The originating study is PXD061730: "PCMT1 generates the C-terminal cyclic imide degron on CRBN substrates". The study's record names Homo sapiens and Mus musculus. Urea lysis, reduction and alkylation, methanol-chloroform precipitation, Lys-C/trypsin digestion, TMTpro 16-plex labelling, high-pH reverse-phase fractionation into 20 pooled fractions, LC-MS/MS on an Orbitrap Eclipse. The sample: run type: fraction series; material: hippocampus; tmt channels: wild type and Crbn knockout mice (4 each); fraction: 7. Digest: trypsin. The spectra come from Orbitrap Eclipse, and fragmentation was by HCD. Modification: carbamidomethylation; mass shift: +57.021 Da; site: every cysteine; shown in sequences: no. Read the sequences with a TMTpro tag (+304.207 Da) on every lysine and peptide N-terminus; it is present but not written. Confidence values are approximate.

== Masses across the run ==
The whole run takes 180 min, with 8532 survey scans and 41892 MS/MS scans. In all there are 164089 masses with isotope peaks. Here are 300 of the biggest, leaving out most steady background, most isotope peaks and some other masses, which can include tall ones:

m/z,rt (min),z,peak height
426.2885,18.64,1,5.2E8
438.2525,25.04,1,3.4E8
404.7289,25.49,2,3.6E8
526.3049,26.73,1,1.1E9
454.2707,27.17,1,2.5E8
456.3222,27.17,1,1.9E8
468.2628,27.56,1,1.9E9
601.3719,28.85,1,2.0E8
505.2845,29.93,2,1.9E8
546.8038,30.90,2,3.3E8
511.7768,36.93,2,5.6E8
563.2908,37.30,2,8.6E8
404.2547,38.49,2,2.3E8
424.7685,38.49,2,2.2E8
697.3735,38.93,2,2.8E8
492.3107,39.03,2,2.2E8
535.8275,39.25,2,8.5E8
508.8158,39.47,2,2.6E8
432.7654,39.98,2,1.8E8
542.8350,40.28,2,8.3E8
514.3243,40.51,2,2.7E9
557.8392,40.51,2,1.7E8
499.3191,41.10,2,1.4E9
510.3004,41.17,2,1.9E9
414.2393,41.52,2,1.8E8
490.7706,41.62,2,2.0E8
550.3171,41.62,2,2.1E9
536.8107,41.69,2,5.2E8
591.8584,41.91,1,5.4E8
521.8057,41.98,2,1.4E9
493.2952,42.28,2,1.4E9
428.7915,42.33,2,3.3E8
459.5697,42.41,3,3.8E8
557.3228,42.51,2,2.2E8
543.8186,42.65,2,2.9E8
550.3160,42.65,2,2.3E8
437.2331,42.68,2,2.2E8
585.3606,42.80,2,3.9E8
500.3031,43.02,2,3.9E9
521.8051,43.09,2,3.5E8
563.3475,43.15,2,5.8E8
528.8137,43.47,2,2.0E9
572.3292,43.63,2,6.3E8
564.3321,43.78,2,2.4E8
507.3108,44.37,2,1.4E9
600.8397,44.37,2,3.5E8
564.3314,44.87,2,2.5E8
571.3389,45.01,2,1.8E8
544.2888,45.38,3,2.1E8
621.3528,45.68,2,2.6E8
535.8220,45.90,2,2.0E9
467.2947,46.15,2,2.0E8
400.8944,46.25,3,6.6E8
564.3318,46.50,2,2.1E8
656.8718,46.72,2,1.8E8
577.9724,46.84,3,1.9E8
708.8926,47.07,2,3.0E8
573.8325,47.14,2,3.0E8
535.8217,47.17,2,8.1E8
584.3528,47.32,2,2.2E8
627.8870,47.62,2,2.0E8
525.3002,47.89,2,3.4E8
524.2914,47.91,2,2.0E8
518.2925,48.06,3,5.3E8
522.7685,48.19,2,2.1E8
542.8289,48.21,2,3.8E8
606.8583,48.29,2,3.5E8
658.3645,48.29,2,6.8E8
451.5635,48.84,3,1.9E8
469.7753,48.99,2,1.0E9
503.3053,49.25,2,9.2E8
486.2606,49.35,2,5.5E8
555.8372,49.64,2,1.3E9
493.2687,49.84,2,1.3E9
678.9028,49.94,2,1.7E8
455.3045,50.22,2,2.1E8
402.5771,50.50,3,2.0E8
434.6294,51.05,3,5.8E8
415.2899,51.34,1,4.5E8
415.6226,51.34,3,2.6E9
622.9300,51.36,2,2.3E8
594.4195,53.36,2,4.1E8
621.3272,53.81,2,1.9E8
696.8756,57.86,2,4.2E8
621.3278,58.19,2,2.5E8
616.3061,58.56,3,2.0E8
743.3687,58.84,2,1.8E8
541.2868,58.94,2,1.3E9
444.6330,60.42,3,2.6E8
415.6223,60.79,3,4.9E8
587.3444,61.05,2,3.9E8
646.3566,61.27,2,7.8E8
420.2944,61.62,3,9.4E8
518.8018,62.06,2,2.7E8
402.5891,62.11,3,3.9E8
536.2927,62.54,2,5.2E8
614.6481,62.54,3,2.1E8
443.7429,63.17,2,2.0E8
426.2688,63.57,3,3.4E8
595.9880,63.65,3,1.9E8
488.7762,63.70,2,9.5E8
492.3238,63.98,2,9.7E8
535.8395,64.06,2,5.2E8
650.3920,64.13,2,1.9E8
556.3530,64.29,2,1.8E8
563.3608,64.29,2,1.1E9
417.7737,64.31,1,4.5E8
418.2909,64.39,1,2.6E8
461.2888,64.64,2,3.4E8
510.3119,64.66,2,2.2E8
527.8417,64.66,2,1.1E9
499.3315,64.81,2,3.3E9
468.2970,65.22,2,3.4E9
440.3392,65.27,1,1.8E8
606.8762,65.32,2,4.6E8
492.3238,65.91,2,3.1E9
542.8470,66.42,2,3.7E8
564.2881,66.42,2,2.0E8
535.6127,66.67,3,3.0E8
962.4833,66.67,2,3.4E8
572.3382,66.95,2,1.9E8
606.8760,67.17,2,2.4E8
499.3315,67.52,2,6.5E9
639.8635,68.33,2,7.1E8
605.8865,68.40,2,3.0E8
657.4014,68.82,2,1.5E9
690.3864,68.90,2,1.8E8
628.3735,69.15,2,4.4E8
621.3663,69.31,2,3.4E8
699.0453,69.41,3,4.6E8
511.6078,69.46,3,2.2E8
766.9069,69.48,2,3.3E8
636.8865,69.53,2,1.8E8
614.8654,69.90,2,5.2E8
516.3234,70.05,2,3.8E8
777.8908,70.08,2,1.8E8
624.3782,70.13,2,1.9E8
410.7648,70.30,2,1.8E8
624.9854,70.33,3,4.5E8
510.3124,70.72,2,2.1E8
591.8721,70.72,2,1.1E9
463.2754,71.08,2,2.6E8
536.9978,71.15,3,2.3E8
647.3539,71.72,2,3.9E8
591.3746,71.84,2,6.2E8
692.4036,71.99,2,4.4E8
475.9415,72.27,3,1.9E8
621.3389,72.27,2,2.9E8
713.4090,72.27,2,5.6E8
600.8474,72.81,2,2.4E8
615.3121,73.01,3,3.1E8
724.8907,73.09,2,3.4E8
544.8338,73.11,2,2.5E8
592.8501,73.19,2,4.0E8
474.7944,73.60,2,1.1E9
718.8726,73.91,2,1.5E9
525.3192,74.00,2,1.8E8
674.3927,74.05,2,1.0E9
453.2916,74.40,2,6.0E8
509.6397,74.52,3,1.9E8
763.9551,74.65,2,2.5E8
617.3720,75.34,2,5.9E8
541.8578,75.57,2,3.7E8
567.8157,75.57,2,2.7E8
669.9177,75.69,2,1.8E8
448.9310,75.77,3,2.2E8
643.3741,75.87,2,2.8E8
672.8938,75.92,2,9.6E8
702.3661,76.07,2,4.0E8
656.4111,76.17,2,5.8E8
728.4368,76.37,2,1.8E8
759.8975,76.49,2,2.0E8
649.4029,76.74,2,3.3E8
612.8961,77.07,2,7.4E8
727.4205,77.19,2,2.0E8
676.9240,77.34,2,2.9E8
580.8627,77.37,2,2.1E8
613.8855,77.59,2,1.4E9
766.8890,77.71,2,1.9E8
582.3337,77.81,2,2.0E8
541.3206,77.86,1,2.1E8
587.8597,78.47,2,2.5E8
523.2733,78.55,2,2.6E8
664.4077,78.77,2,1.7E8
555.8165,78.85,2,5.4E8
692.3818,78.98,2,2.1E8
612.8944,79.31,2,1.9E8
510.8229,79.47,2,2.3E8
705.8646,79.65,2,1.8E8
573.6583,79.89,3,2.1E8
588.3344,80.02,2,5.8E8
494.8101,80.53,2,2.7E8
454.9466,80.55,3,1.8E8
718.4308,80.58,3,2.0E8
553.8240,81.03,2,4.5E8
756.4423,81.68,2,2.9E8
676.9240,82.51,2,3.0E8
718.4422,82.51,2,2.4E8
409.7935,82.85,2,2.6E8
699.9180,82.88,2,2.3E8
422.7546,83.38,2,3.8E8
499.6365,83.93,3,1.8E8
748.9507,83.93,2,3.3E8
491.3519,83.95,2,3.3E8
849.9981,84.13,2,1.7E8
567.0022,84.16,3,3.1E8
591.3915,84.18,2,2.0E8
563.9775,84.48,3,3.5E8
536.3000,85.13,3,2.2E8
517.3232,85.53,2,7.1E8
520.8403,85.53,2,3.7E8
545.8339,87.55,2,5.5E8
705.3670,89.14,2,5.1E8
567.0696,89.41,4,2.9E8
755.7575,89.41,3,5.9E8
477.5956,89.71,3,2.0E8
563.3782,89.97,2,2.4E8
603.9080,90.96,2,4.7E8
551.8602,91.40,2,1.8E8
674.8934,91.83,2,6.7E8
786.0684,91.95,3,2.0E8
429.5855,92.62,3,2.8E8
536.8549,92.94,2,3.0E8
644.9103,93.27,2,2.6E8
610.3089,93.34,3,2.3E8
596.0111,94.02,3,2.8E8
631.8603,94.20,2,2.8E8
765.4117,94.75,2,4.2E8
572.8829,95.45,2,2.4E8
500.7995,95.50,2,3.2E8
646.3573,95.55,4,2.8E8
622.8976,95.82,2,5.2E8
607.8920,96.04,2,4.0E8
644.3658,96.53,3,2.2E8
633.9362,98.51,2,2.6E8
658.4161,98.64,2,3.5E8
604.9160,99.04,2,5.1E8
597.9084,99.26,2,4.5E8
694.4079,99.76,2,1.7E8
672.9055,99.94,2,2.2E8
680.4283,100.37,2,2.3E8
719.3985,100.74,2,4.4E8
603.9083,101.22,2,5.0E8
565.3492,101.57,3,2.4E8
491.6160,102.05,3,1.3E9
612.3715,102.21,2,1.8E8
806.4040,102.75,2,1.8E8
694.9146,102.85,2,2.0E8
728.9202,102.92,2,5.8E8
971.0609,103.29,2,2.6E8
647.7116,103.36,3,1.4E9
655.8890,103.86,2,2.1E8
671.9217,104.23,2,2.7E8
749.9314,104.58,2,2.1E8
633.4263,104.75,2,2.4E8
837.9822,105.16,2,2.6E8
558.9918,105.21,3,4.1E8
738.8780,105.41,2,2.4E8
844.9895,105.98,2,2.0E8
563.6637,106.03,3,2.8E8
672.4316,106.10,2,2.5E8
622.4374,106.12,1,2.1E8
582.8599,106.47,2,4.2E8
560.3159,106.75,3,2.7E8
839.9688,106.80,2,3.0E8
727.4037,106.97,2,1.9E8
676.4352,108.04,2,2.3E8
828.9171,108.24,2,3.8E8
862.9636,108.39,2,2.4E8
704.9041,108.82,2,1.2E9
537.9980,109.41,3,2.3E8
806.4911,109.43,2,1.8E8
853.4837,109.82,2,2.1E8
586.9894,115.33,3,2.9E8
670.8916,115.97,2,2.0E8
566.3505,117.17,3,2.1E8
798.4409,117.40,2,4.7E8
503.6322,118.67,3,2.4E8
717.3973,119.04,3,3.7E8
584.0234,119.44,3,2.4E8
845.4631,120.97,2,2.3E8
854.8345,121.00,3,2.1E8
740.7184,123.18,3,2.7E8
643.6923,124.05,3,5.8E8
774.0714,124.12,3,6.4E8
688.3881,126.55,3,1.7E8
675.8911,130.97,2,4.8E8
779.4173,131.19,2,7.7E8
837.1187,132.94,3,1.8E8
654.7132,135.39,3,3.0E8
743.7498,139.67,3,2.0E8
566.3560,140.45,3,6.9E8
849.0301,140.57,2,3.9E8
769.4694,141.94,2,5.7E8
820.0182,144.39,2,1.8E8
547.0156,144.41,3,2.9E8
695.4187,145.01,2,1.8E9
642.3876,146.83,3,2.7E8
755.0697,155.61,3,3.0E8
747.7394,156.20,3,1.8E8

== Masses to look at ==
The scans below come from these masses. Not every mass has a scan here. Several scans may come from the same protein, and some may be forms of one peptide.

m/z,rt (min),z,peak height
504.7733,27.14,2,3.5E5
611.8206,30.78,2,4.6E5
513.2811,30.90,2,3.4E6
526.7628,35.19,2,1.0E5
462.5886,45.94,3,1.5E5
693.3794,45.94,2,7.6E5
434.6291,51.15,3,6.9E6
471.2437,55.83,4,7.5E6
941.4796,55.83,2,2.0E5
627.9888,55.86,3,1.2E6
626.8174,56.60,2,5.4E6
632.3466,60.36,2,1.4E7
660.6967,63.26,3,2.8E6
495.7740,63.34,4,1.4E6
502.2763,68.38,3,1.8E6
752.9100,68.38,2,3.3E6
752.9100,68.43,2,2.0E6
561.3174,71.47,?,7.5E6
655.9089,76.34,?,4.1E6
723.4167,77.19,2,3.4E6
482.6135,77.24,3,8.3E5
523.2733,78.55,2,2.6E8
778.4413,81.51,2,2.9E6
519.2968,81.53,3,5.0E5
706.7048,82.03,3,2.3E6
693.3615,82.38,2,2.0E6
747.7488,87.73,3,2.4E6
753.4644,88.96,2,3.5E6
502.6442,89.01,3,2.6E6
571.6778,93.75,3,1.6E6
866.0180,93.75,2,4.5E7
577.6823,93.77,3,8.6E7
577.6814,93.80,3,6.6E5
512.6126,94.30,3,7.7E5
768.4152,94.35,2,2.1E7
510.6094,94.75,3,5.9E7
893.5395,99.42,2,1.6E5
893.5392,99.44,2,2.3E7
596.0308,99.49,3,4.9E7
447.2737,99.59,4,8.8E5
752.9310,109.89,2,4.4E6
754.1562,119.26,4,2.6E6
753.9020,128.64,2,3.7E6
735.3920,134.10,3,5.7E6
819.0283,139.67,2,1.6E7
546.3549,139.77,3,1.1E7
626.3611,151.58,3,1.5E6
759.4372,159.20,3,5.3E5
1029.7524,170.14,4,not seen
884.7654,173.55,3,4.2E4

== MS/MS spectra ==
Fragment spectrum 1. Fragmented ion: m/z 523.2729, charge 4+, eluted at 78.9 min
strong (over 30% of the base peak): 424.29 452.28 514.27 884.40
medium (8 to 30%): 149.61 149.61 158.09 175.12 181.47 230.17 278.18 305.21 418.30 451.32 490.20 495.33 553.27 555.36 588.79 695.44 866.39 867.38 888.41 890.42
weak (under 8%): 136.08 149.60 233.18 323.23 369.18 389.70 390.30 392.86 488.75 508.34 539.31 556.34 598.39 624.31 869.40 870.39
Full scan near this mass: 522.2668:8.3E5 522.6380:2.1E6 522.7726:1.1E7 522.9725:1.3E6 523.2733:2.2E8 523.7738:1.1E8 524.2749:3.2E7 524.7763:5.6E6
Leading candidate: GPHADHGEAAM(ox)PFK at M+1, strong
Source protein: Epidermal growth factor receptor kinase substrate 8 (Eps8, Q08509)
Peak identities: 305.21 cleaved tag, 369.18 b(8)^3+, 392.86 b(9)^3+, 451.32 y(1), 488.75 b(7)^2+, 553.27 b(8)^2+, 588.79 b(9)^2+, 598.39 y(2), 624.31 b(10)^2+, 695.44 y(3)

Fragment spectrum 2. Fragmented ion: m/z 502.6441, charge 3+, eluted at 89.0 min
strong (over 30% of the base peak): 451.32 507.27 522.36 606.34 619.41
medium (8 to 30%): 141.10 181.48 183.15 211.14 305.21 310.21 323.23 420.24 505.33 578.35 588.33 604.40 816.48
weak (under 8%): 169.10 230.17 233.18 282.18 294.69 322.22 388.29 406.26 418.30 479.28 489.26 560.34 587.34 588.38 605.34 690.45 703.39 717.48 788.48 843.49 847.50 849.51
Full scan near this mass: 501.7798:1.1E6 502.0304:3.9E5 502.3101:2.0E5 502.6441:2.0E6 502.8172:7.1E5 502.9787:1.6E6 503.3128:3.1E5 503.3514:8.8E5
Leading candidate: DSVPLAPAK, very strong
Source protein: Microtubule-associated protein 6 (Map6, Q7TSJ2)
Peak identities: 141.10 int(AP-CO), 169.10 int(AP), 183.15 int(PL-CO), 211.14 int(PL), 282.18 int(PLA), 305.21 cleaved tag, 310.21 y(3)^2+, 420.24 b(1), 451.32 y(1), 479.28 a(2), 489.26 b(2)-H2O, 505.33 y(2)-NH3, 507.27 b(2), 522.36 y(2), 578.35 a(3), 588.33 b(3)-H2O, 606.34 b(3), 619.41 y(3), 690.45 y(4), 703.39 b(4), 788.48 a(5), 816.48 b(5)

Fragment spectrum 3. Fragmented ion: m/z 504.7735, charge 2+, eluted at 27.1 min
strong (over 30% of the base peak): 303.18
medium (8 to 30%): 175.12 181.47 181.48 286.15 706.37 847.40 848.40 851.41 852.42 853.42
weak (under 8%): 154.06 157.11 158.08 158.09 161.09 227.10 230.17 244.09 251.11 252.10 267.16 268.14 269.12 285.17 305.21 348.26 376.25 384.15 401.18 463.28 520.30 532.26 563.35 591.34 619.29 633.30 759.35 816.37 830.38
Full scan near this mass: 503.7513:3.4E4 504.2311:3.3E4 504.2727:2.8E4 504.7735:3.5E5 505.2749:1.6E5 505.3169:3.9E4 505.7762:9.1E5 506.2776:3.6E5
Leading candidate: ASGADQR, very strong
Source protein: Microtubule-associated protein 6 (Map6, Q7TSJ2)
Peak identities: 157.11 y(1)-H2O, 158.09 y(1)-NH3, 175.12 y(1), 244.09 int(DQ), 285.17 y(2)-H2O, 286.15 y(2)-NH3, 303.18 y(2), 305.21 cleaved tag, 348.26 a(1), 376.25 b(1), 401.18 y(3)-NH3, 463.28 b(2), 520.30 b(3), 563.35 a(4), 591.34 b(4), 633.30 y(6), 706.37 b(5)

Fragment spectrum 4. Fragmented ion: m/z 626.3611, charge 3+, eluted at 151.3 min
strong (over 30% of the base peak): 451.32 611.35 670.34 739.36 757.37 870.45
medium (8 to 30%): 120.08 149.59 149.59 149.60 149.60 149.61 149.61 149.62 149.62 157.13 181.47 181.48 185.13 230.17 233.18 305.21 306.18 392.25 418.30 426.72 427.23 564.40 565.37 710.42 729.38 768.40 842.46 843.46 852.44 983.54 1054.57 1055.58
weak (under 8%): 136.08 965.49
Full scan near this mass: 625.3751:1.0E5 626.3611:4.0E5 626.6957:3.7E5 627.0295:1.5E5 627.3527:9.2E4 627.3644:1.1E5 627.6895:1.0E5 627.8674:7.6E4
Leading candidate: SYDSILALVCK, very strong
Source protein: Epidermal growth factor receptor kinase substrate 8 (Eps8, Q08509)
Peak identities: 136.08 Imm-Y, 157.13 int(LA-CO), 185.13 int(LA), 305.21 cleaved tag, 306.18 y(2)^2+, 392.25 b(1), 451.32 y(1), 611.35 y(2), 670.34 b(3), 710.42 y(3), 739.36 b(4)-H2O, 757.37 b(4), 842.46 a(5), 843.46 a(5) isotope, 852.44 b(5)-H2O, 870.45 b(5), 983.54 b(6), 1054.57 b(7)

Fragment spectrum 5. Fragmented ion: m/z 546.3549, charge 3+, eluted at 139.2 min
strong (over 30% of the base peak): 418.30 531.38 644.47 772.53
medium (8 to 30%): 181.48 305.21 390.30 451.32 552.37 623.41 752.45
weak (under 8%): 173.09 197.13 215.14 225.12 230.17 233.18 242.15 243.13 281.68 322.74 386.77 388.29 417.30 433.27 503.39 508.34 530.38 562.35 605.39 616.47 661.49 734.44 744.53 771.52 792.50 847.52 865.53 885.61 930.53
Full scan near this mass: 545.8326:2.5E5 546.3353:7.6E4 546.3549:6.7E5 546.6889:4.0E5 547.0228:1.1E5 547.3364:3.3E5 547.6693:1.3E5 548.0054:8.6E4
Leading candidate: LLLQLEATK, very strong
Source protein: Dynactin subunit 2 (Dctn2, Q99KJ8)
Peak identities: 173.09 int(AT), 215.14 int(LE-CO), 225.12 int(LE-H2O), 242.15 int(LQ), 243.13 int(LE), 305.21 cleaved tag, 390.30 a(1), 418.30 b(1), 433.27 y(5)^2+, 451.32 y(1), 503.39 a(2), 531.38 b(2), 552.37 y(2), 605.39 y(3)-H2O, 616.47 a(3), 623.41 y(3), 644.47 b(3), 734.44 y(4)-H2O, 744.53 a(4), 752.45 y(4), 772.53 b(4), 847.52 y(5)-H2O, 865.53 y(5), 885.61 b(5)

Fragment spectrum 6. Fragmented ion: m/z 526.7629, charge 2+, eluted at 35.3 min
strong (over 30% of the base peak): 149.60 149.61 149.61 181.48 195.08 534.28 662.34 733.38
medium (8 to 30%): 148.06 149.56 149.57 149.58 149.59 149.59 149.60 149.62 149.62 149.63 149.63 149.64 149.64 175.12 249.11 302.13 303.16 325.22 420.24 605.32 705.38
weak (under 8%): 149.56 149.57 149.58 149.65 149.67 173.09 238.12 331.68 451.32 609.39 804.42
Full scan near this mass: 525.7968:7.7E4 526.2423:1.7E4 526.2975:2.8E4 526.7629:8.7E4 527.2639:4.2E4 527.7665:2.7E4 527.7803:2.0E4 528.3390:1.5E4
Leading candidate: DNAGAATE, very strong
Source protein: Fructose-bisphosphate aldolase C (Aldoc, P05063)
Peak identities: 148.06 y(1), 249.11 y(2), 302.13 y(3)-H2O, 420.24 b(1), 534.28 b(2), 605.32 b(3), 662.34 b(4), 705.38 a(5), 733.38 b(5), 804.42 b(6)

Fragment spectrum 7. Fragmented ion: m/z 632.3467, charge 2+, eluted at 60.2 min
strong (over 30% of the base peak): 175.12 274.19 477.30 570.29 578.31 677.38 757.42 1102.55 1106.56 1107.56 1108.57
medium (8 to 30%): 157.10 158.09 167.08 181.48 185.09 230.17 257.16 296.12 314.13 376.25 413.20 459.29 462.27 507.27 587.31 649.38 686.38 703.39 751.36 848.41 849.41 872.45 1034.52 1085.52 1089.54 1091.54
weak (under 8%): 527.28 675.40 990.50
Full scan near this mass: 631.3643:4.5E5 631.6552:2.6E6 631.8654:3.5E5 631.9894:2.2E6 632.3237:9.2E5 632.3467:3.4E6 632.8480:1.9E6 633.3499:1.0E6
Leading candidate: SDAVPSEVR, very strong
Source protein: Dual specificity calcium/calmodulin-dependent 3',5'-cyclic nucleotide phosphodiesterase 1B (Pde1b, Q01065) (or a close relative)
Peak identities: 157.10 int(PS-CO), 158.09 y(1)-NH3, 167.08 int(PS-H2O), 175.12 y(1), 185.09 int(PS), 257.16 y(2)-NH3, 274.19 y(2), 296.12 int(PSE-H2O), 314.13 int(PSE), 413.20 int(VPSE), 507.27 b(2), 570.29 y(5)-NH3, 578.31 b(3), 587.31 y(5), 649.38 a(4), 677.38 b(4), 686.38 y(6), 757.42 y(7), 872.45 y(8), 990.50 b(7)

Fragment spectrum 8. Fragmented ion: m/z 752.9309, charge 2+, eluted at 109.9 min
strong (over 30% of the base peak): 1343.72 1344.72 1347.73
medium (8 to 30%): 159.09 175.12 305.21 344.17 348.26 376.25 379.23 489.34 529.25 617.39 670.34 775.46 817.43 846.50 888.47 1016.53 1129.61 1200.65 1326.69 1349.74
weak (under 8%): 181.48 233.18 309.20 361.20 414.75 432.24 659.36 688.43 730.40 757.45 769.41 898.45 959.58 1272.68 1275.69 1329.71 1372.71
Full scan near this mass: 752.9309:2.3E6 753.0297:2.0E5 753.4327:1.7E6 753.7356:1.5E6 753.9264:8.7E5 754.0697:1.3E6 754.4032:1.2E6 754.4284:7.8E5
Leading candidate: ALQASALNAWR, very strong
Source protein: Fructose-bisphosphate aldolase C (Aldoc, P05063)
Peak identities: 159.09 Imm-W, 175.12 y(1), 305.21 cleaved tag, 344.17 y(2)-NH3, 348.26 a(1), 361.20 y(2), 376.25 b(1), 432.24 y(3), 489.34 b(2), 529.25 y(4)-NH3, 617.39 b(3), 659.36 y(5), 688.43 b(4), 730.40 y(6), 757.45 b(5)-H2O, 775.46 b(5), 817.43 y(7), 846.50 b(6), 888.47 y(8), 959.58 b(7), 1016.53 y(9), 1129.61 y(10)

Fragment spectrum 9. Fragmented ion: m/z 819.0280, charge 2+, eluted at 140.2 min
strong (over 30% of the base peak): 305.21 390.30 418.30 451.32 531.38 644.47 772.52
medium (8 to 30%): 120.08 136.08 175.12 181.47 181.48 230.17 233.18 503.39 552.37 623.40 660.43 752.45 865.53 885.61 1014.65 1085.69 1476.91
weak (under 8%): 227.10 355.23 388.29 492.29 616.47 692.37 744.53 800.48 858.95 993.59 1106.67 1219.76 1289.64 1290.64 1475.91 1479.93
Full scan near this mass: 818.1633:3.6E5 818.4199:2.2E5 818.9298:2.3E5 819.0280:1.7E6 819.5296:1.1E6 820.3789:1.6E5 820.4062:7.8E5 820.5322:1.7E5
The same neutral mass as scan 5, at another charge. Shared peaks include scan 5's b(3), b(4), b(5), y(1), y(2), y(3), y(4) and y(5).
Leading candidate: LLLQLEATK, very strong
Source protein: Dynactin subunit 2 (Dctn2, Q99KJ8)
Peak identities: 305.21 cleaved tag, 355.23 int(LLQ), 390.30 a(1), 418.30 b(1), 451.32 y(1), 503.39 a(2), 531.38 b(2), 552.37 y(2), 616.47 a(3), 623.40 y(3), 644.47 b(3), 744.53 a(4), 752.45 y(4), 772.52 b(4), 865.53 y(5), 885.61 b(5), 993.59 y(6), 1014.65 b(6), 1085.69 b(7), 1106.67 y(7), 1219.76 y(8)

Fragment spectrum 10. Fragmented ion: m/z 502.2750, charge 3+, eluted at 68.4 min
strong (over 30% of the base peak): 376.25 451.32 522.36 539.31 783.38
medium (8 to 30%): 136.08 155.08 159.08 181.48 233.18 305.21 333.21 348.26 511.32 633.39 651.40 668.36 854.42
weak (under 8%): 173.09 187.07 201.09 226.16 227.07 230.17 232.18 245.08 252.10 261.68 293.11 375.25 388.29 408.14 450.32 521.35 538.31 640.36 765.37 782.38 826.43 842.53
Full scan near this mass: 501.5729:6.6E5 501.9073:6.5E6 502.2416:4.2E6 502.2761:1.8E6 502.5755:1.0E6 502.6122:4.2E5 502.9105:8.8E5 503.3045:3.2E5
Leading candidate: AYEDAEAK, very strong
Source protein: cGMP-dependent protein kinase 1 (Prkg1, P0C605)
Peak identities: 136.08 Imm-Y, 159.08 int(DA-CO), 173.09 int(AE-CO), 187.07 int(DA), 201.09 int(AE), 226.16 y(1)^2+, 227.07 int(ED-H2O), 245.08 int(ED), 261.68 y(2)^2+, 293.11 int(YE), 305.21 cleaved tag, 348.26 a(1), 376.25 b(1), 408.14 int(YED), 451.32 y(1), 511.32 a(2), 522.36 y(2), 539.31 b(2), 633.39 y(3)-H2O, 640.36 a(3), 651.40 y(3), 668.36 b(3), 765.37 b(4)-H2O, 783.38 b(4), 826.43 a(5), 854.42 b(5)

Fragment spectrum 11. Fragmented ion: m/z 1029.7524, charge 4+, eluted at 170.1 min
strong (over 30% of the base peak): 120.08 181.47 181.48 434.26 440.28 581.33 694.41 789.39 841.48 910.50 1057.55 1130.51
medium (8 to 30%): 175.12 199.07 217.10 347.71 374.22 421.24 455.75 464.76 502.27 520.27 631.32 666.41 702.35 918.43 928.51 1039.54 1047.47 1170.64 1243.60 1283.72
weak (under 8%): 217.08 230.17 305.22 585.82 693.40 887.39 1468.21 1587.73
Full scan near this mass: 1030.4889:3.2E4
Leading candidate: no peptide assigned

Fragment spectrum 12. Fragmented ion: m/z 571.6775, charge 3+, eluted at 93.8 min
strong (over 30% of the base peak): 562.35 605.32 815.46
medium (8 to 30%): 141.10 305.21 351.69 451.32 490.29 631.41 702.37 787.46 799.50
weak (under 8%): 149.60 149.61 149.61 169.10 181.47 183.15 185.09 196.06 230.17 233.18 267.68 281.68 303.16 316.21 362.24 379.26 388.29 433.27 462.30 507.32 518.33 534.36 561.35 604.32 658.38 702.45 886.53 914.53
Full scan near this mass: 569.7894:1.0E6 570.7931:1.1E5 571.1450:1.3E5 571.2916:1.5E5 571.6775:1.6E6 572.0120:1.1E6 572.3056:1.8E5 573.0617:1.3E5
Leading candidate: GQDPLVPAPT(-h2o)K, strong
Source protein: Microtubule-associated protein 6 (Map6, Q7TSJ2)
Peak identities: 141.10 int(PA-CO), 169.10 int(PA), 267.68 y(2)^2+, 305.21 cleaved tag, 316.21 y(3)^2+, 362.24 b(1), 451.32 y(1), 462.30 a(2), 490.29 b(2), 534.36 y(2), 605.32 b(3), 631.41 y(3), 702.37 b(4), 702.45 y(4), 787.46 a(5), 799.50 y(5), 815.46 b(5), 886.53 a(6), 914.53 b(6)

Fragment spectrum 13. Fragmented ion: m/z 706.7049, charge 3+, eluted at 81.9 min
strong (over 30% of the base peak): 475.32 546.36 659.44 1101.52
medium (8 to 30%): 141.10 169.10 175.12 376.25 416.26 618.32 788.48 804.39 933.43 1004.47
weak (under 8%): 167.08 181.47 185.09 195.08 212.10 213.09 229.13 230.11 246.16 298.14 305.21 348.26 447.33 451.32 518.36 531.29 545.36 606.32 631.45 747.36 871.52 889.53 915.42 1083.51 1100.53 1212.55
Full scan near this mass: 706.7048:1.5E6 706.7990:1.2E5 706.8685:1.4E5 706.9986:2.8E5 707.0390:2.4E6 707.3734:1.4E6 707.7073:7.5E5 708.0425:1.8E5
Leading candidate: AVAIETQPAQ(deam)GESDAVAR, very strong
Source protein: Microtubule-associated protein 6 (Map6, Q7TSJ2)
Peak identities: 141.10 int(PA-CO), 169.10 int(PA), 175.12 y(1), 212.10 int(TQ-H2O), 229.13 y(2)-NH3, 230.11 int(TQ), 246.16 y(2), 298.14 int(PAQ(deam)), 305.21 cleaved tag, 348.26 a(1), 376.25 b(1), 416.26 y(4), 447.33 a(2), 475.32 b(2), 518.36 a(3), 531.29 y(5), 546.36 b(3), 618.32 y(6), 631.45 a(4), 659.44 b(4), 747.36 y(7), 788.48 b(5), 804.39 y(8), 871.52 b(6)-H2O, 889.53 b(6), 915.42 y(9)-H2O, 933.43 y(9), 1004.47 y(10), 1083.51 y(11)-H2O, 1101.52 y(11), 1212.55 y(12)-NH3

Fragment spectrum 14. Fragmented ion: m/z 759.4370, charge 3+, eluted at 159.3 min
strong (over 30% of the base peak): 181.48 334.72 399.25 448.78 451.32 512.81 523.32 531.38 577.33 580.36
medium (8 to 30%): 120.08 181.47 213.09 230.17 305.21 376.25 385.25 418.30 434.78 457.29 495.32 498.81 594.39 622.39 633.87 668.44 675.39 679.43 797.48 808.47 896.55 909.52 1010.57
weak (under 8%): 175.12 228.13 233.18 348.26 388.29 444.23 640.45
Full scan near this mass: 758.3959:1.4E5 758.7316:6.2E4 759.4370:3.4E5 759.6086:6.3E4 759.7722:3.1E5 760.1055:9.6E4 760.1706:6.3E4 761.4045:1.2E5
Leading candidate: LLHEVQELTTEVEK, very strong
Source protein: Dynactin subunit 2 (Dctn2, Q99KJ8)
Peak identities: 228.13 int(VQ), 305.21 cleaved tag, 334.72 b(3)^2+, 399.25 b(4)^2+, 418.30 b(1), 448.78 b(5)^2+, 451.32 y(1), 512.81 b(6)^2+, 531.38 b(2), 577.33 b(7)^2+, 580.36 y(2), 633.87 b(8)^2+, 640.45 a(3), 668.44 b(3), 675.39 b(9)-H2O^2+, 679.43 y(3), 797.48 b(4), 808.47 y(4), 896.55 b(5), 909.52 y(5), 1010.57 y(6)

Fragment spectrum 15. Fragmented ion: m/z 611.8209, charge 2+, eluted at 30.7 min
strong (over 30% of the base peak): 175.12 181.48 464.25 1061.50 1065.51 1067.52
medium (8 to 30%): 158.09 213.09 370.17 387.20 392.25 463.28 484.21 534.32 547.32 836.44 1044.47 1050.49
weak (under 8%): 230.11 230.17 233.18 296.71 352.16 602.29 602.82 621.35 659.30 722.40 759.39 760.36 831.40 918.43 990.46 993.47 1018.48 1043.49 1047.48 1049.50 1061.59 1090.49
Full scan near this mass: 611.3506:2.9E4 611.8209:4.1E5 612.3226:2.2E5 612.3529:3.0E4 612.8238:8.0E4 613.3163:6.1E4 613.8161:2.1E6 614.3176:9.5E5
Leading candidate: SAASTNPDR, very strong
Source protein: Nucleolar GTP-binding protein 2 (Gnl2, Q99LH1)
Peak identities: 158.09 y(1)-NH3, 175.12 y(1), 230.11 int(AAS), 370.17 y(3)-NH3, 387.20 y(3), 392.25 b(1), 463.28 b(2), 484.21 y(4)-NH3, 534.32 b(3), 602.29 y(5), 602.82 parent-H2O^2+, 621.35 b(4), 722.40 b(5), 760.36 y(7), 831.40 y(8), 836.44 b(6)

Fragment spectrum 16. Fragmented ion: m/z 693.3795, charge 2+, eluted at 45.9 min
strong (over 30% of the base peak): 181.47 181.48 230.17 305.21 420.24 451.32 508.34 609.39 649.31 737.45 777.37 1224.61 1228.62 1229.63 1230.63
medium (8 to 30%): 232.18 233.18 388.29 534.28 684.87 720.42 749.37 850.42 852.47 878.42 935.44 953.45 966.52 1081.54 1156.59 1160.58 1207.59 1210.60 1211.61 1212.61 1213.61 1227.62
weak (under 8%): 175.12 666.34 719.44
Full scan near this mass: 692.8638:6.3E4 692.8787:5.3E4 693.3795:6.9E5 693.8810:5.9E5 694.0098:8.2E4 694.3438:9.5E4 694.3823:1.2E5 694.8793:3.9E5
Leading candidate: DNDQTGK, very strong
Source protein: Serine-rich coiled-coil domain-containing protein 2 (Ccser2, Q3UHI0)
Peak identities: 305.21 cleaved tag, 420.24 b(1), 451.32 y(1), 508.34 y(2), 534.28 b(2), 609.39 y(3), 649.31 b(3), 684.87 parent-NH3^2+, 719.44 y(4)-H2O, 720.42 y(4)-NH3, 737.45 y(4), 749.37 a(4), 777.37 b(4), 850.42 a(5), 852.47 y(5), 878.42 b(5), 935.44 b(6), 966.52 y(6)

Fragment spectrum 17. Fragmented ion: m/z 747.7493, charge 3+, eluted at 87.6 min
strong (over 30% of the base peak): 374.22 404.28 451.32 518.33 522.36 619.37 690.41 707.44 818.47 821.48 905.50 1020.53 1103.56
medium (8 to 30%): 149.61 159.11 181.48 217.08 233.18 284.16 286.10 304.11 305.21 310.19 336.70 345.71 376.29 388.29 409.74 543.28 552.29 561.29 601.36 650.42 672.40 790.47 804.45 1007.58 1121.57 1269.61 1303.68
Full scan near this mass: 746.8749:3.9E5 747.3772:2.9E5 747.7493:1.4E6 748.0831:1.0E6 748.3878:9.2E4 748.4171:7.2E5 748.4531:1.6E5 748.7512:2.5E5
Leading candidate: VNTAGASDTLSVNGQAK, very strong
Source protein: Golgi resident protein GCP60 (Acbd3, Q8BMP6)
Peak identities: 217.08 int(DT), 286.10 int(SDT-H2O), 304.11 int(SDT), 305.21 cleaved tag, 345.71 y(4)-NH3^2+, 376.29 a(1), 404.28 b(1), 451.32 y(1), 518.33 b(2), 522.36 y(2), 601.36 b(3)-H2O, 619.37 b(3), 650.42 y(3), 672.40 b(4)-H2O, 690.41 b(4), 707.44 y(4), 790.47 a(6), 804.45 y(5)-NH3, 818.47 b(6), 821.48 y(5), 905.50 b(7), 1007.58 y(7), 1020.53 b(8), 1103.56 b(9)-H2O, 1121.57 b(9), 1303.68 b(11)-H2O

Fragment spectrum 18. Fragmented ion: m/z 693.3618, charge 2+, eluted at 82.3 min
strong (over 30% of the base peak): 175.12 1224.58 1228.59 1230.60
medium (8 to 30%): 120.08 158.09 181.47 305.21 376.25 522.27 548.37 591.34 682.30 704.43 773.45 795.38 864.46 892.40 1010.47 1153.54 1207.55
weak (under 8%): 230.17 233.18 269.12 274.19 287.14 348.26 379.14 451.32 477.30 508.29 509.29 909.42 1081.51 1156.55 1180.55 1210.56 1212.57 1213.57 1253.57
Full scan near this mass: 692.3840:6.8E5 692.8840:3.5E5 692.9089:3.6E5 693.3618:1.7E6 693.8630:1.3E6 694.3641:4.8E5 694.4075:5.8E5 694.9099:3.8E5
Leading candidate: ATNLCFAER, very strong
Source protein: Symplekin (Sympk, Q80X82)
Peak identities: 120.08 Imm-F, 158.09 y(1)-NH3, 175.12 y(1), 287.14 y(2)-NH3, 305.21 cleaved tag, 348.26 a(1), 376.25 b(1), 379.14 int(CFA), 477.30 b(2), 522.27 y(4), 591.34 b(3), 682.30 y(5), 704.43 b(4), 795.38 y(6), 864.46 b(5), 892.40 y(7)-NH3, 909.42 y(7), 1010.47 y(8)

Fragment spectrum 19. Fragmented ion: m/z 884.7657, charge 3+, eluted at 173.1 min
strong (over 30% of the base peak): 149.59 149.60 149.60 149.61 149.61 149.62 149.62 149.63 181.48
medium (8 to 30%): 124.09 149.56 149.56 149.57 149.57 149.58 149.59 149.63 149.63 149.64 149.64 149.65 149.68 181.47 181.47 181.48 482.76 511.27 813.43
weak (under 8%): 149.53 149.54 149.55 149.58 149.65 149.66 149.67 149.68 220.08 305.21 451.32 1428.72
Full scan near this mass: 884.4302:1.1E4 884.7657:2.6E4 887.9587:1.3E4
Leading candidate: no confident match

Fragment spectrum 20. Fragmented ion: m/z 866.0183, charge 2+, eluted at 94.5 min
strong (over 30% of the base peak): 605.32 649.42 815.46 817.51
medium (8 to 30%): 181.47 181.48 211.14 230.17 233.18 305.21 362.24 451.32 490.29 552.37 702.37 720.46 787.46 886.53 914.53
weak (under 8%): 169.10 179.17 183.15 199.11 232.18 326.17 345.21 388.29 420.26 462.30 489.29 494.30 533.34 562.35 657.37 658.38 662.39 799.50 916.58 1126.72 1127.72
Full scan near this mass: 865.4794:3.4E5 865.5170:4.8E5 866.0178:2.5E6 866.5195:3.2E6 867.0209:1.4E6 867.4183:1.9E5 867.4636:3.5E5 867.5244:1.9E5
Relative to scan 12, this peptide measures about 18.01 Da heavier. The peaks in common include that scan's b(1), b(2), b(3), b(4), b(5), b(6) and y(1). Shifted by that mass: that scan's y(2) to 552.37, y(3) to 649.42, y(4) to 720.46, y(5) to 817.51.
Leading candidate: GQDPLVPAPTK, very strong
Source protein: Microtubule-associated protein 6 (Map6, Q7TSJ2)
Peak identities: 169.10 int(PA), 183.15 int(PL-CO), 199.11 int(PT), 211.14 int(PL), 305.21 cleaved tag, 326.17 int(DPL), 362.24 b(1), 451.32 y(1), 462.30 a(2), 490.29 b(2), 552.37 y(2), 605.32 b(3), 649.42 y(3), 702.37 b(4), 720.46 y(4), 787.46 a(5), 799.50 y(5)-H2O, 815.46 b(5), 817.51 y(5), 886.53 a(6), 914.53 b(6), 916.58 y(6), 1126.72 y(8), 1127.72 y(8) isotope

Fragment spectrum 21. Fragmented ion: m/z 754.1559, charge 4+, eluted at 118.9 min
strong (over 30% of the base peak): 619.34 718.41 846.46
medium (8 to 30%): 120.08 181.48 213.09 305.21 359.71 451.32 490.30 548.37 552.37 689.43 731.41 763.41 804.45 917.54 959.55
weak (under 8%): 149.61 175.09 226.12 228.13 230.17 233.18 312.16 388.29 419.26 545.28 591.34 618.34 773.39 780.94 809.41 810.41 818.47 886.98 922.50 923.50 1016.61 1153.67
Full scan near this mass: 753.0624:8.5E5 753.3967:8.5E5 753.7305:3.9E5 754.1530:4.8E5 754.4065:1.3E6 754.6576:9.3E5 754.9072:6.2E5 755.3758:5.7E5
Leading candidate: GGAEVQIFAPDVPQM(ox)HVIDHTK, very strong
Source protein: Glutamine amidotransferase-like class 1 domain-containing protein 3, mitochondrial (Gatd3, Q9D172)
Peak identities: 120.08 Imm-F, 213.09 int(PD), 226.12 int(PQ), 228.13 int(VQ), 305.21 cleaved tag, 312.16 int(PDV), 419.26 b(2), 451.32 y(1), 490.30 b(3), 552.37 y(2), 591.34 a(4), 619.34 b(4), 689.43 y(3), 718.41 b(5), 731.41 y(10)-CH4SO^2+, 763.41 y(10)^2+, 804.45 y(4), 818.47 a(6), 846.46 b(6), 917.54 y(5), 959.55 b(7), 1016.61 y(6), 1153.67 y(7)

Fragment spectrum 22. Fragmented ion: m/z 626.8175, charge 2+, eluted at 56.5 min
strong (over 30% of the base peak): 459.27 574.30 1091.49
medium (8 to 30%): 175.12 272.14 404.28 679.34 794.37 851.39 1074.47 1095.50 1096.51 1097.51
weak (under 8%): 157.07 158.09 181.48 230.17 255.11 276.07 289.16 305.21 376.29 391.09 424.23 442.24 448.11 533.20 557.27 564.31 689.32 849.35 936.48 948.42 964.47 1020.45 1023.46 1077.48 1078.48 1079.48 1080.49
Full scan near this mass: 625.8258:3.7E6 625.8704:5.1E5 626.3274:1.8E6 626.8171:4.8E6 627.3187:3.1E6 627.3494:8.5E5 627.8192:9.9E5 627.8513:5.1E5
Leading candidate: VCDDGINR, very strong
Source protein: Alpha- and gamma-adaptin-binding protein p34 (Aagab, Q8R2R3)
Peak identities: 158.09 y(1)-NH3, 175.12 y(1), 272.14 y(2)-NH3, 276.07 int(CD), 289.16 y(2), 305.21 cleaved tag, 376.29 a(1), 391.09 int(CDD), 404.28 b(1), 442.24 y(4)-NH3, 448.11 int(CDDG), 459.27 y(4), 557.27 y(5)-NH3, 564.31 b(2), 574.30 y(5), 679.34 b(3), 689.32 y(6), 794.37 b(4), 849.35 y(7), 851.39 b(5), 936.48 a(6), 964.47 b(6)

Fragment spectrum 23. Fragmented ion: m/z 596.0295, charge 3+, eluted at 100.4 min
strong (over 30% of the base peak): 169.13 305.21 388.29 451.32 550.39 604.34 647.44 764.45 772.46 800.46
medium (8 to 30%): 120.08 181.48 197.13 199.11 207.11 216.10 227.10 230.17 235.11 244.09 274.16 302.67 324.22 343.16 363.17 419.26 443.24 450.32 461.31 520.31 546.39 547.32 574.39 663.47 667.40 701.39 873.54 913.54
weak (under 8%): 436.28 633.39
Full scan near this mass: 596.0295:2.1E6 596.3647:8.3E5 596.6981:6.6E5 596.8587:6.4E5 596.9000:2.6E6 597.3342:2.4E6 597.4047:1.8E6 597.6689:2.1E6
Leading candidate: NQGPVIPEPVK, very strong
Source protein: Microtubule-associated protein 6 (Map6, Q7TSJ2)
Peak identities: 169.13 int(PV-CO), 197.13 int(PV), 199.11 int(PE-CO), 227.10 int(PE), 305.21 cleaved tag, 324.22 y(3)^2+, 419.26 b(1), 451.32 y(1), 547.32 b(2), 550.39 y(2), 604.34 b(3), 647.44 y(3), 701.39 b(4), 772.46 a(5), 800.46 b(5), 873.54 y(5), 913.54 b(6)

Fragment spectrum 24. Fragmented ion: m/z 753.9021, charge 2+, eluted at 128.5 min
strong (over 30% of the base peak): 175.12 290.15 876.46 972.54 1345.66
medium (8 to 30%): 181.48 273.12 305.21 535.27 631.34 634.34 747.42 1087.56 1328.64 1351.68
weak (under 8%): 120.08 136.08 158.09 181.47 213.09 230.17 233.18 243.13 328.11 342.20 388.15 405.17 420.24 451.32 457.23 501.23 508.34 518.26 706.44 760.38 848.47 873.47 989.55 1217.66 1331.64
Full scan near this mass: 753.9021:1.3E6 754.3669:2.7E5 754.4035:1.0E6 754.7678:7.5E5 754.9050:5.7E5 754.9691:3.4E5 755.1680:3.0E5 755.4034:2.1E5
Leading candidate: DDVLEILDDR, very strong
Source protein: Epidermal growth factor receptor kinase substrate 8 (Eps8, Q08509)
Peak identities: 158.09 y(1)-NH3, 175.12 y(1), 243.13 int(LE), 273.12 y(2)-NH3, 290.15 y(2), 305.21 cleaved tag, 342.20 int(VLE), 388.15 y(3)-NH3, 405.17 y(3), 420.24 b(1), 457.23 int(DVLE), 501.23 y(4)-NH3, 518.26 y(4), 535.27 b(2), 631.34 y(5), 634.34 b(3), 747.42 b(4), 760.38 y(6), 848.47 a(5), 873.47 y(7), 876.46 b(5), 972.54 y(8), 989.55 b(6), 1087.56 y(9), 1217.66 b(8)

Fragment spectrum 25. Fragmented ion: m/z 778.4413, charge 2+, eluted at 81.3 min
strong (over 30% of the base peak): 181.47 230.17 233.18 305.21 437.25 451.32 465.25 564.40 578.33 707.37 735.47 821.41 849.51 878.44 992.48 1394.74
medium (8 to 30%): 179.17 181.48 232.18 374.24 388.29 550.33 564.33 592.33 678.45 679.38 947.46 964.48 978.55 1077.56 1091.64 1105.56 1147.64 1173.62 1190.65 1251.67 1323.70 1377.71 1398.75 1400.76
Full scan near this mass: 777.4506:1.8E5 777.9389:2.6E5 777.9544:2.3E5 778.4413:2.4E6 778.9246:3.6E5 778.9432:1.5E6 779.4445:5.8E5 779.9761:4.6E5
Leading candidate: CLENGNLK, very strong
Source protein: Dehydrogenase/reductase SDR family member 7 (Dhrs7, Q9CXR1)
Peak identities: 305.21 cleaved tag, 437.25 a(1), 451.32 y(1), 465.25 b(1), 550.33 a(2), 564.40 y(2), 578.33 b(2), 678.45 y(3), 679.38 a(3), 707.37 b(3), 735.47 y(4), 821.41 b(4), 849.51 y(5), 878.44 b(5), 964.48 a(6), 978.55 y(6), 992.48 b(6), 1077.56 a(7), 1091.64 y(7), 1105.56 b(7)

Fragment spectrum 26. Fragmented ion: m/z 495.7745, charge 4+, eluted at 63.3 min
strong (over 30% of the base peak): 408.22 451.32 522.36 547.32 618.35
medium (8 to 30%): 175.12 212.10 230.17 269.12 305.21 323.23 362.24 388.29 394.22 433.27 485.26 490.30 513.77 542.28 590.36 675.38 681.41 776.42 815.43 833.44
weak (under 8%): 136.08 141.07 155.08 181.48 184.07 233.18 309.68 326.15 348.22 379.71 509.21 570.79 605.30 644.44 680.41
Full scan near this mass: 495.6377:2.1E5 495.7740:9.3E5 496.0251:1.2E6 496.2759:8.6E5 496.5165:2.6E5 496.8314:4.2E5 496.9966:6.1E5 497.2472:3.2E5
Leading candidate: GAGGAGTGPGGGGSGGVAK, very strong
Source protein: Src homology 2 domain containing F (Shf, A2AQ87)
Peak identities: 155.08 int(GP), 212.10 int(GPG), 269.12 int(GPGG), 305.21 cleaved tag, 326.15 int(PGGGG), 362.24 b(1), 433.27 b(2), 451.32 y(1), 490.30 b(3), 522.36 y(2), 547.32 b(4), 590.36 a(5), 618.35 b(5), 675.38 b(6), 776.42 b(7), 815.43 b(8)-H2O, 833.44 b(8)

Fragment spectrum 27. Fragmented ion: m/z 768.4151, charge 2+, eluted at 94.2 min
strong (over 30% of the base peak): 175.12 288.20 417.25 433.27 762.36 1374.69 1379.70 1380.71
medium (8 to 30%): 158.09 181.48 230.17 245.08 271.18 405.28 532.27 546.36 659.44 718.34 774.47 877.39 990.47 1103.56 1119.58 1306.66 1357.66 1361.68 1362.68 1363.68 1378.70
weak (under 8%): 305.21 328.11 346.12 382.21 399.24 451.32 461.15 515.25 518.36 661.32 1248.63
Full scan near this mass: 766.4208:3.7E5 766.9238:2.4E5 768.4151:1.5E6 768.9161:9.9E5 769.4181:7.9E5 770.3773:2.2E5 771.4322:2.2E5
Leading candidate: QILDTEDELR, very strong
Source protein: Dual specificity calcium/calmodulin-dependent 3',5'-cyclic nucleotide phosphodiesterase 1B (Pde1b, Q01065)
Peak identities: 158.09 y(1)-NH3, 175.12 y(1), 245.08 int(ED), 271.18 y(2)-NH3, 288.20 y(2), 305.21 cleaved tag, 328.11 int(DTE-H2O), 346.12 int(DTE), 399.24 y(3)-H2O, 405.28 a(1), 417.25 y(3), 433.27 b(1), 461.15 int(DTED), 515.25 y(4)-NH3, 518.36 a(2), 532.27 y(4), 546.36 b(2), 659.44 b(3), 661.32 y(5), 762.36 y(6), 774.47 b(4), 877.39 y(7), 990.47 y(8), 1103.56 y(9), 1119.58 b(7), 1248.63 b(8)

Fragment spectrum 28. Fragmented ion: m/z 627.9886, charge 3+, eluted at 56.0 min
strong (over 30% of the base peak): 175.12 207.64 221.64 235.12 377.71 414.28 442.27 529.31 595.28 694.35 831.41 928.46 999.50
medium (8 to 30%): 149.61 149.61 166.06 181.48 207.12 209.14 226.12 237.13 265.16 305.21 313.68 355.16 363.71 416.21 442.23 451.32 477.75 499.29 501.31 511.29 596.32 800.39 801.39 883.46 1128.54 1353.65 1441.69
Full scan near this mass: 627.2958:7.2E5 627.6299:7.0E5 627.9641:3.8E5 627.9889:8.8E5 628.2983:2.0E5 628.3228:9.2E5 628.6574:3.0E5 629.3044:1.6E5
Leading candidate: HSPQEAPHVQYER, very strong
Source protein: Ciliary neurotrophic factor receptor subunit alpha (Cntfr, O88507)
Peak identities: 175.12 y(1), 207.12 int(PH-CO), 209.14 int(HV-CO), 221.64 b(1)^2+, 226.12 int(PQ), 235.12 int(PH), 237.13 int(HV), 265.16 b(2)^2+, 305.21 cleaved tag, 313.68 b(3)^2+, 355.16 int(PQE), 377.71 b(4)^2+, 414.28 a(1), 416.21 y(6)^2+, 442.23 b(5)^2+, 442.27 b(1), 477.75 b(6)^2+, 501.31 a(2), 511.29 b(2)-H2O, 529.31 b(2), 595.28 y(4), 694.35 y(5), 831.41 y(6), 883.46 b(5), 928.46 y(7), 999.50 y(8), 1128.54 y(9), 1353.65 y(11)

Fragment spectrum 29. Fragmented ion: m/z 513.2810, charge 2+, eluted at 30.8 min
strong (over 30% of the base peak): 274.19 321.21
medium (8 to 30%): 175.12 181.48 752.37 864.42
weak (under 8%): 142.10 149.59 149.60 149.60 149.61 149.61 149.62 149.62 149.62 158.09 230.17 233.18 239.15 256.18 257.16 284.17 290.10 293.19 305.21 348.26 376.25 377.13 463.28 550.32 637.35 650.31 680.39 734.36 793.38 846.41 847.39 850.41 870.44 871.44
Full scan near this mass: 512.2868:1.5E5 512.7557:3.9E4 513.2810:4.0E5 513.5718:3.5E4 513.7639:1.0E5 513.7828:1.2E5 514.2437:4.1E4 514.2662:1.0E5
Leading candidate: ASSSDVR, very strong
Source protein: Utrophin (Utrn, E9Q6R7)
Peak identities: 158.09 y(1)-NH3, 175.12 y(1), 256.18 y(2)-H2O, 257.16 y(2)-NH3, 274.19 y(2), 290.10 int(SSD), 305.21 cleaved tag, 348.26 a(1), 376.25 b(1), 377.13 int(SSSD), 463.28 b(2), 550.32 b(3), 637.35 b(4), 650.31 y(6), 734.36 b(5)-H2O, 752.37 b(5)

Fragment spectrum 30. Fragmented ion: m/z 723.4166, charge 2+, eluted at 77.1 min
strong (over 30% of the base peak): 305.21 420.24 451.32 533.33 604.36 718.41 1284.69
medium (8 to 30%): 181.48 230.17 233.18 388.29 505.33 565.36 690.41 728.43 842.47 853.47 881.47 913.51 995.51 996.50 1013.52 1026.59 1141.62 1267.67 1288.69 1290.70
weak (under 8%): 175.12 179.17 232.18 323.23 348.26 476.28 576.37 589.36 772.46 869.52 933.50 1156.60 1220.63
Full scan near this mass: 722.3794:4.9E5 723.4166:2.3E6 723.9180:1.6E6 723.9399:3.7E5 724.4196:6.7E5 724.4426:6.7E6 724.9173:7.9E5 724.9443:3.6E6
Leading candidate: DIANYNK, very strong
Source protein: Transmembrane 9 superfamily member 4 (Tm9sf4, Q8BH24)
Peak identities: 305.21 cleaved tag, 420.24 b(1), 451.32 y(1), 505.33 a(2), 533.33 b(2), 565.36 y(2), 576.37 a(3), 604.36 b(3), 690.41 a(4), 718.41 b(4), 728.43 y(3), 842.47 y(4), 853.47 a(5), 881.47 b(5), 913.51 y(5), 995.51 b(6), 1026.59 y(6)

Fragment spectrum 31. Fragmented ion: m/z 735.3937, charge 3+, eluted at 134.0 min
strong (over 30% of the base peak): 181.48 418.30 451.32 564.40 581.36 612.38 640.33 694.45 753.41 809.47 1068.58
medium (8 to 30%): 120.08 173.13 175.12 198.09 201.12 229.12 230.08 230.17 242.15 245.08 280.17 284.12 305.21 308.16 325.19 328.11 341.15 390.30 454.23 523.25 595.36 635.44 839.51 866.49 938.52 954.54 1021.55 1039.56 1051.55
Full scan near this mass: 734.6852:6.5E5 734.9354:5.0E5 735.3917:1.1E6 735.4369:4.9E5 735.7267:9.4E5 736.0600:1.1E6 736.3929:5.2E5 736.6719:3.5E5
Leading candidate: not identified

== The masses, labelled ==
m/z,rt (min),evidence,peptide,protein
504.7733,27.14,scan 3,ASGADQR,Map6
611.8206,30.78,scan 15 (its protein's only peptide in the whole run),SAASTNPDR,Gnl2 (rests on one peptide)
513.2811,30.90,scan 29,ASSSDVR,Utrn
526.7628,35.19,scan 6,DNAGAATE,Aldoc
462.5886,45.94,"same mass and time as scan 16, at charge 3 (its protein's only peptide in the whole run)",DNDQTGK,Ccser2 (rests on one peptide)
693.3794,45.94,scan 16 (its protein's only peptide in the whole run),DNDQTGK,Ccser2 (rests on one peptide)
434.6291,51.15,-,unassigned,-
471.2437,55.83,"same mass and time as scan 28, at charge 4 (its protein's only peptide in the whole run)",HSPQEAPHVQYER,Cntfr (rests on one peptide)
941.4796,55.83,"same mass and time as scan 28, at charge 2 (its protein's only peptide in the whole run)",HSPQEAPHVQYER,Cntfr (rests on one peptide)
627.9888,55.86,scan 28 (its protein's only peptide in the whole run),HSPQEAPHVQYER,Cntfr (rests on one peptide)
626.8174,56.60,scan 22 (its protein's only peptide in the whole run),VCDDGINR,Aagab (rests on one peptide)
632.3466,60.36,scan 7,SDAVPSEVR,Pde1b (or a close relative)
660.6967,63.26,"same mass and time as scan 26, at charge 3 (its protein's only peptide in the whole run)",GAGGAGTGPGGGGSGGVAK,Shf (rests on one peptide)
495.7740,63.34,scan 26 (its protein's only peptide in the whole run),GAGGAGTGPGGGGSGGVAK,Shf (rests on one peptide)
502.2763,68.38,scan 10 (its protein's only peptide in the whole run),AYEDAEAK,Prkg1 (rests on one peptide)
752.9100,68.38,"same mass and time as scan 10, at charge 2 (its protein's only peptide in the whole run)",AYEDAEAK,Prkg1 (rests on one peptide)
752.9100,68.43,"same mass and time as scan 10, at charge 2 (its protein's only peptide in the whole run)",AYEDAEAK,Prkg1 (rests on one peptide)
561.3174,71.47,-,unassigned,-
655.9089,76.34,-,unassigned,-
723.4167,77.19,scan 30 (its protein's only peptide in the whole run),DIANYNK,Tm9sf4 (rests on one peptide)
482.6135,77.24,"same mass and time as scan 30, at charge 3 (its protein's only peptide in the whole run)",DIANYNK,Tm9sf4 (rests on one peptide)
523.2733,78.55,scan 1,GPHADHGEAAM(ox)PFK at M+1,Eps8
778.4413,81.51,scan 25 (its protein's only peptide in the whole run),CLENGNLK,Dhrs7 (rests on one peptide)
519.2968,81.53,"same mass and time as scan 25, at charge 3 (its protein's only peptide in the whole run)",CLENGNLK,Dhrs7 (rests on one peptide)
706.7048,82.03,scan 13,AVAIETQPAQ(deam)GESDAVAR,Map6
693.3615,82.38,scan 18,ATNLCFAER,Sympk
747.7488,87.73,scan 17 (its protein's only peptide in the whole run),VNTAGASDTLSVNGQAK,Acbd3 (rests on one peptide)
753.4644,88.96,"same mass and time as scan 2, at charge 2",DSVPLAPAK,Map6
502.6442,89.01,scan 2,DSVPLAPAK,Map6
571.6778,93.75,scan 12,GQDPLVPAPT(-h2o)K,Map6
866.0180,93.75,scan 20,GQDPLVPAPTK,Map6
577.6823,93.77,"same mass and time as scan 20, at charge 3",GQDPLVPAPTK,Map6
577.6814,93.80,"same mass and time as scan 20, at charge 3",GQDPLVPAPTK,Map6
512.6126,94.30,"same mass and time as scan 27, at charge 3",QILDTEDELR,Pde1b
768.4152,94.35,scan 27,QILDTEDELR,Pde1b
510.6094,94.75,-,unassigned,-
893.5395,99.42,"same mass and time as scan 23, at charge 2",NQGPVIPEPVK,Map6
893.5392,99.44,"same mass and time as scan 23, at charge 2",NQGPVIPEPVK,Map6
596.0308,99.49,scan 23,NQGPVIPEPVK,Map6
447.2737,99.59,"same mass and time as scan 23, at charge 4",NQGPVIPEPVK,Map6
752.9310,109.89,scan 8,ALQASALNAWR,Aldoc
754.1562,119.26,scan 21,GGAEVQIFAPDVPQM(ox)HVIDHTK,Gatd3
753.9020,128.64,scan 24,DDVLEILDDR,Eps8
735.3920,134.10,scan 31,unassigned,-
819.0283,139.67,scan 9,LLLQLEATK,Dctn2
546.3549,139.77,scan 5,LLLQLEATK,Dctn2
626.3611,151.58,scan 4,SYDSILALVCK,Eps8
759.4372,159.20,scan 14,LLHEVQELTTEVEK,Dctn2
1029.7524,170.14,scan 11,unassigned,-
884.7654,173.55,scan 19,unassigned,-

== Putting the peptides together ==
- Scans 1, 4 and 24: 3 peptides of Epidermal growth factor receptor kinase substrate 8 (Eps8, Q08509). These scans cover residues 144-154, 500-513 and 554-563 of its 821 residues.
- Scans 2, 3, 12, 13, 20 and 23: 5 peptides of Microtubule-associated protein 6 (Map6, Q7TSJ2). These scans cover residues 60-77, 273-279, 676-684, 797-807 and 852-862 of its 906 residues.
- Scans 5, 9 and 14: 2 peptides of Dynactin subunit 2 (Dctn2, Q99KJ8). These scans cover residues 106-119 and 177-185 of its 402 residues.
- Scans 6 and 8: 2 peptides of Fructose-bisphosphate aldolase C (Aldoc, P05063). These scans cover residues 305-315 and 319-326 of its 363 residues.
- Scans 7 and 27: 2 peptides of Dual specificity calcium/calmodulin-dependent 3',5'-cyclic nucleotide phosphodiesterase 1B (Pde1b, Q01065). These scans cover residues 76-85 and 89-97 of its 535 residues. 1 of the peptides could also come from a close relative.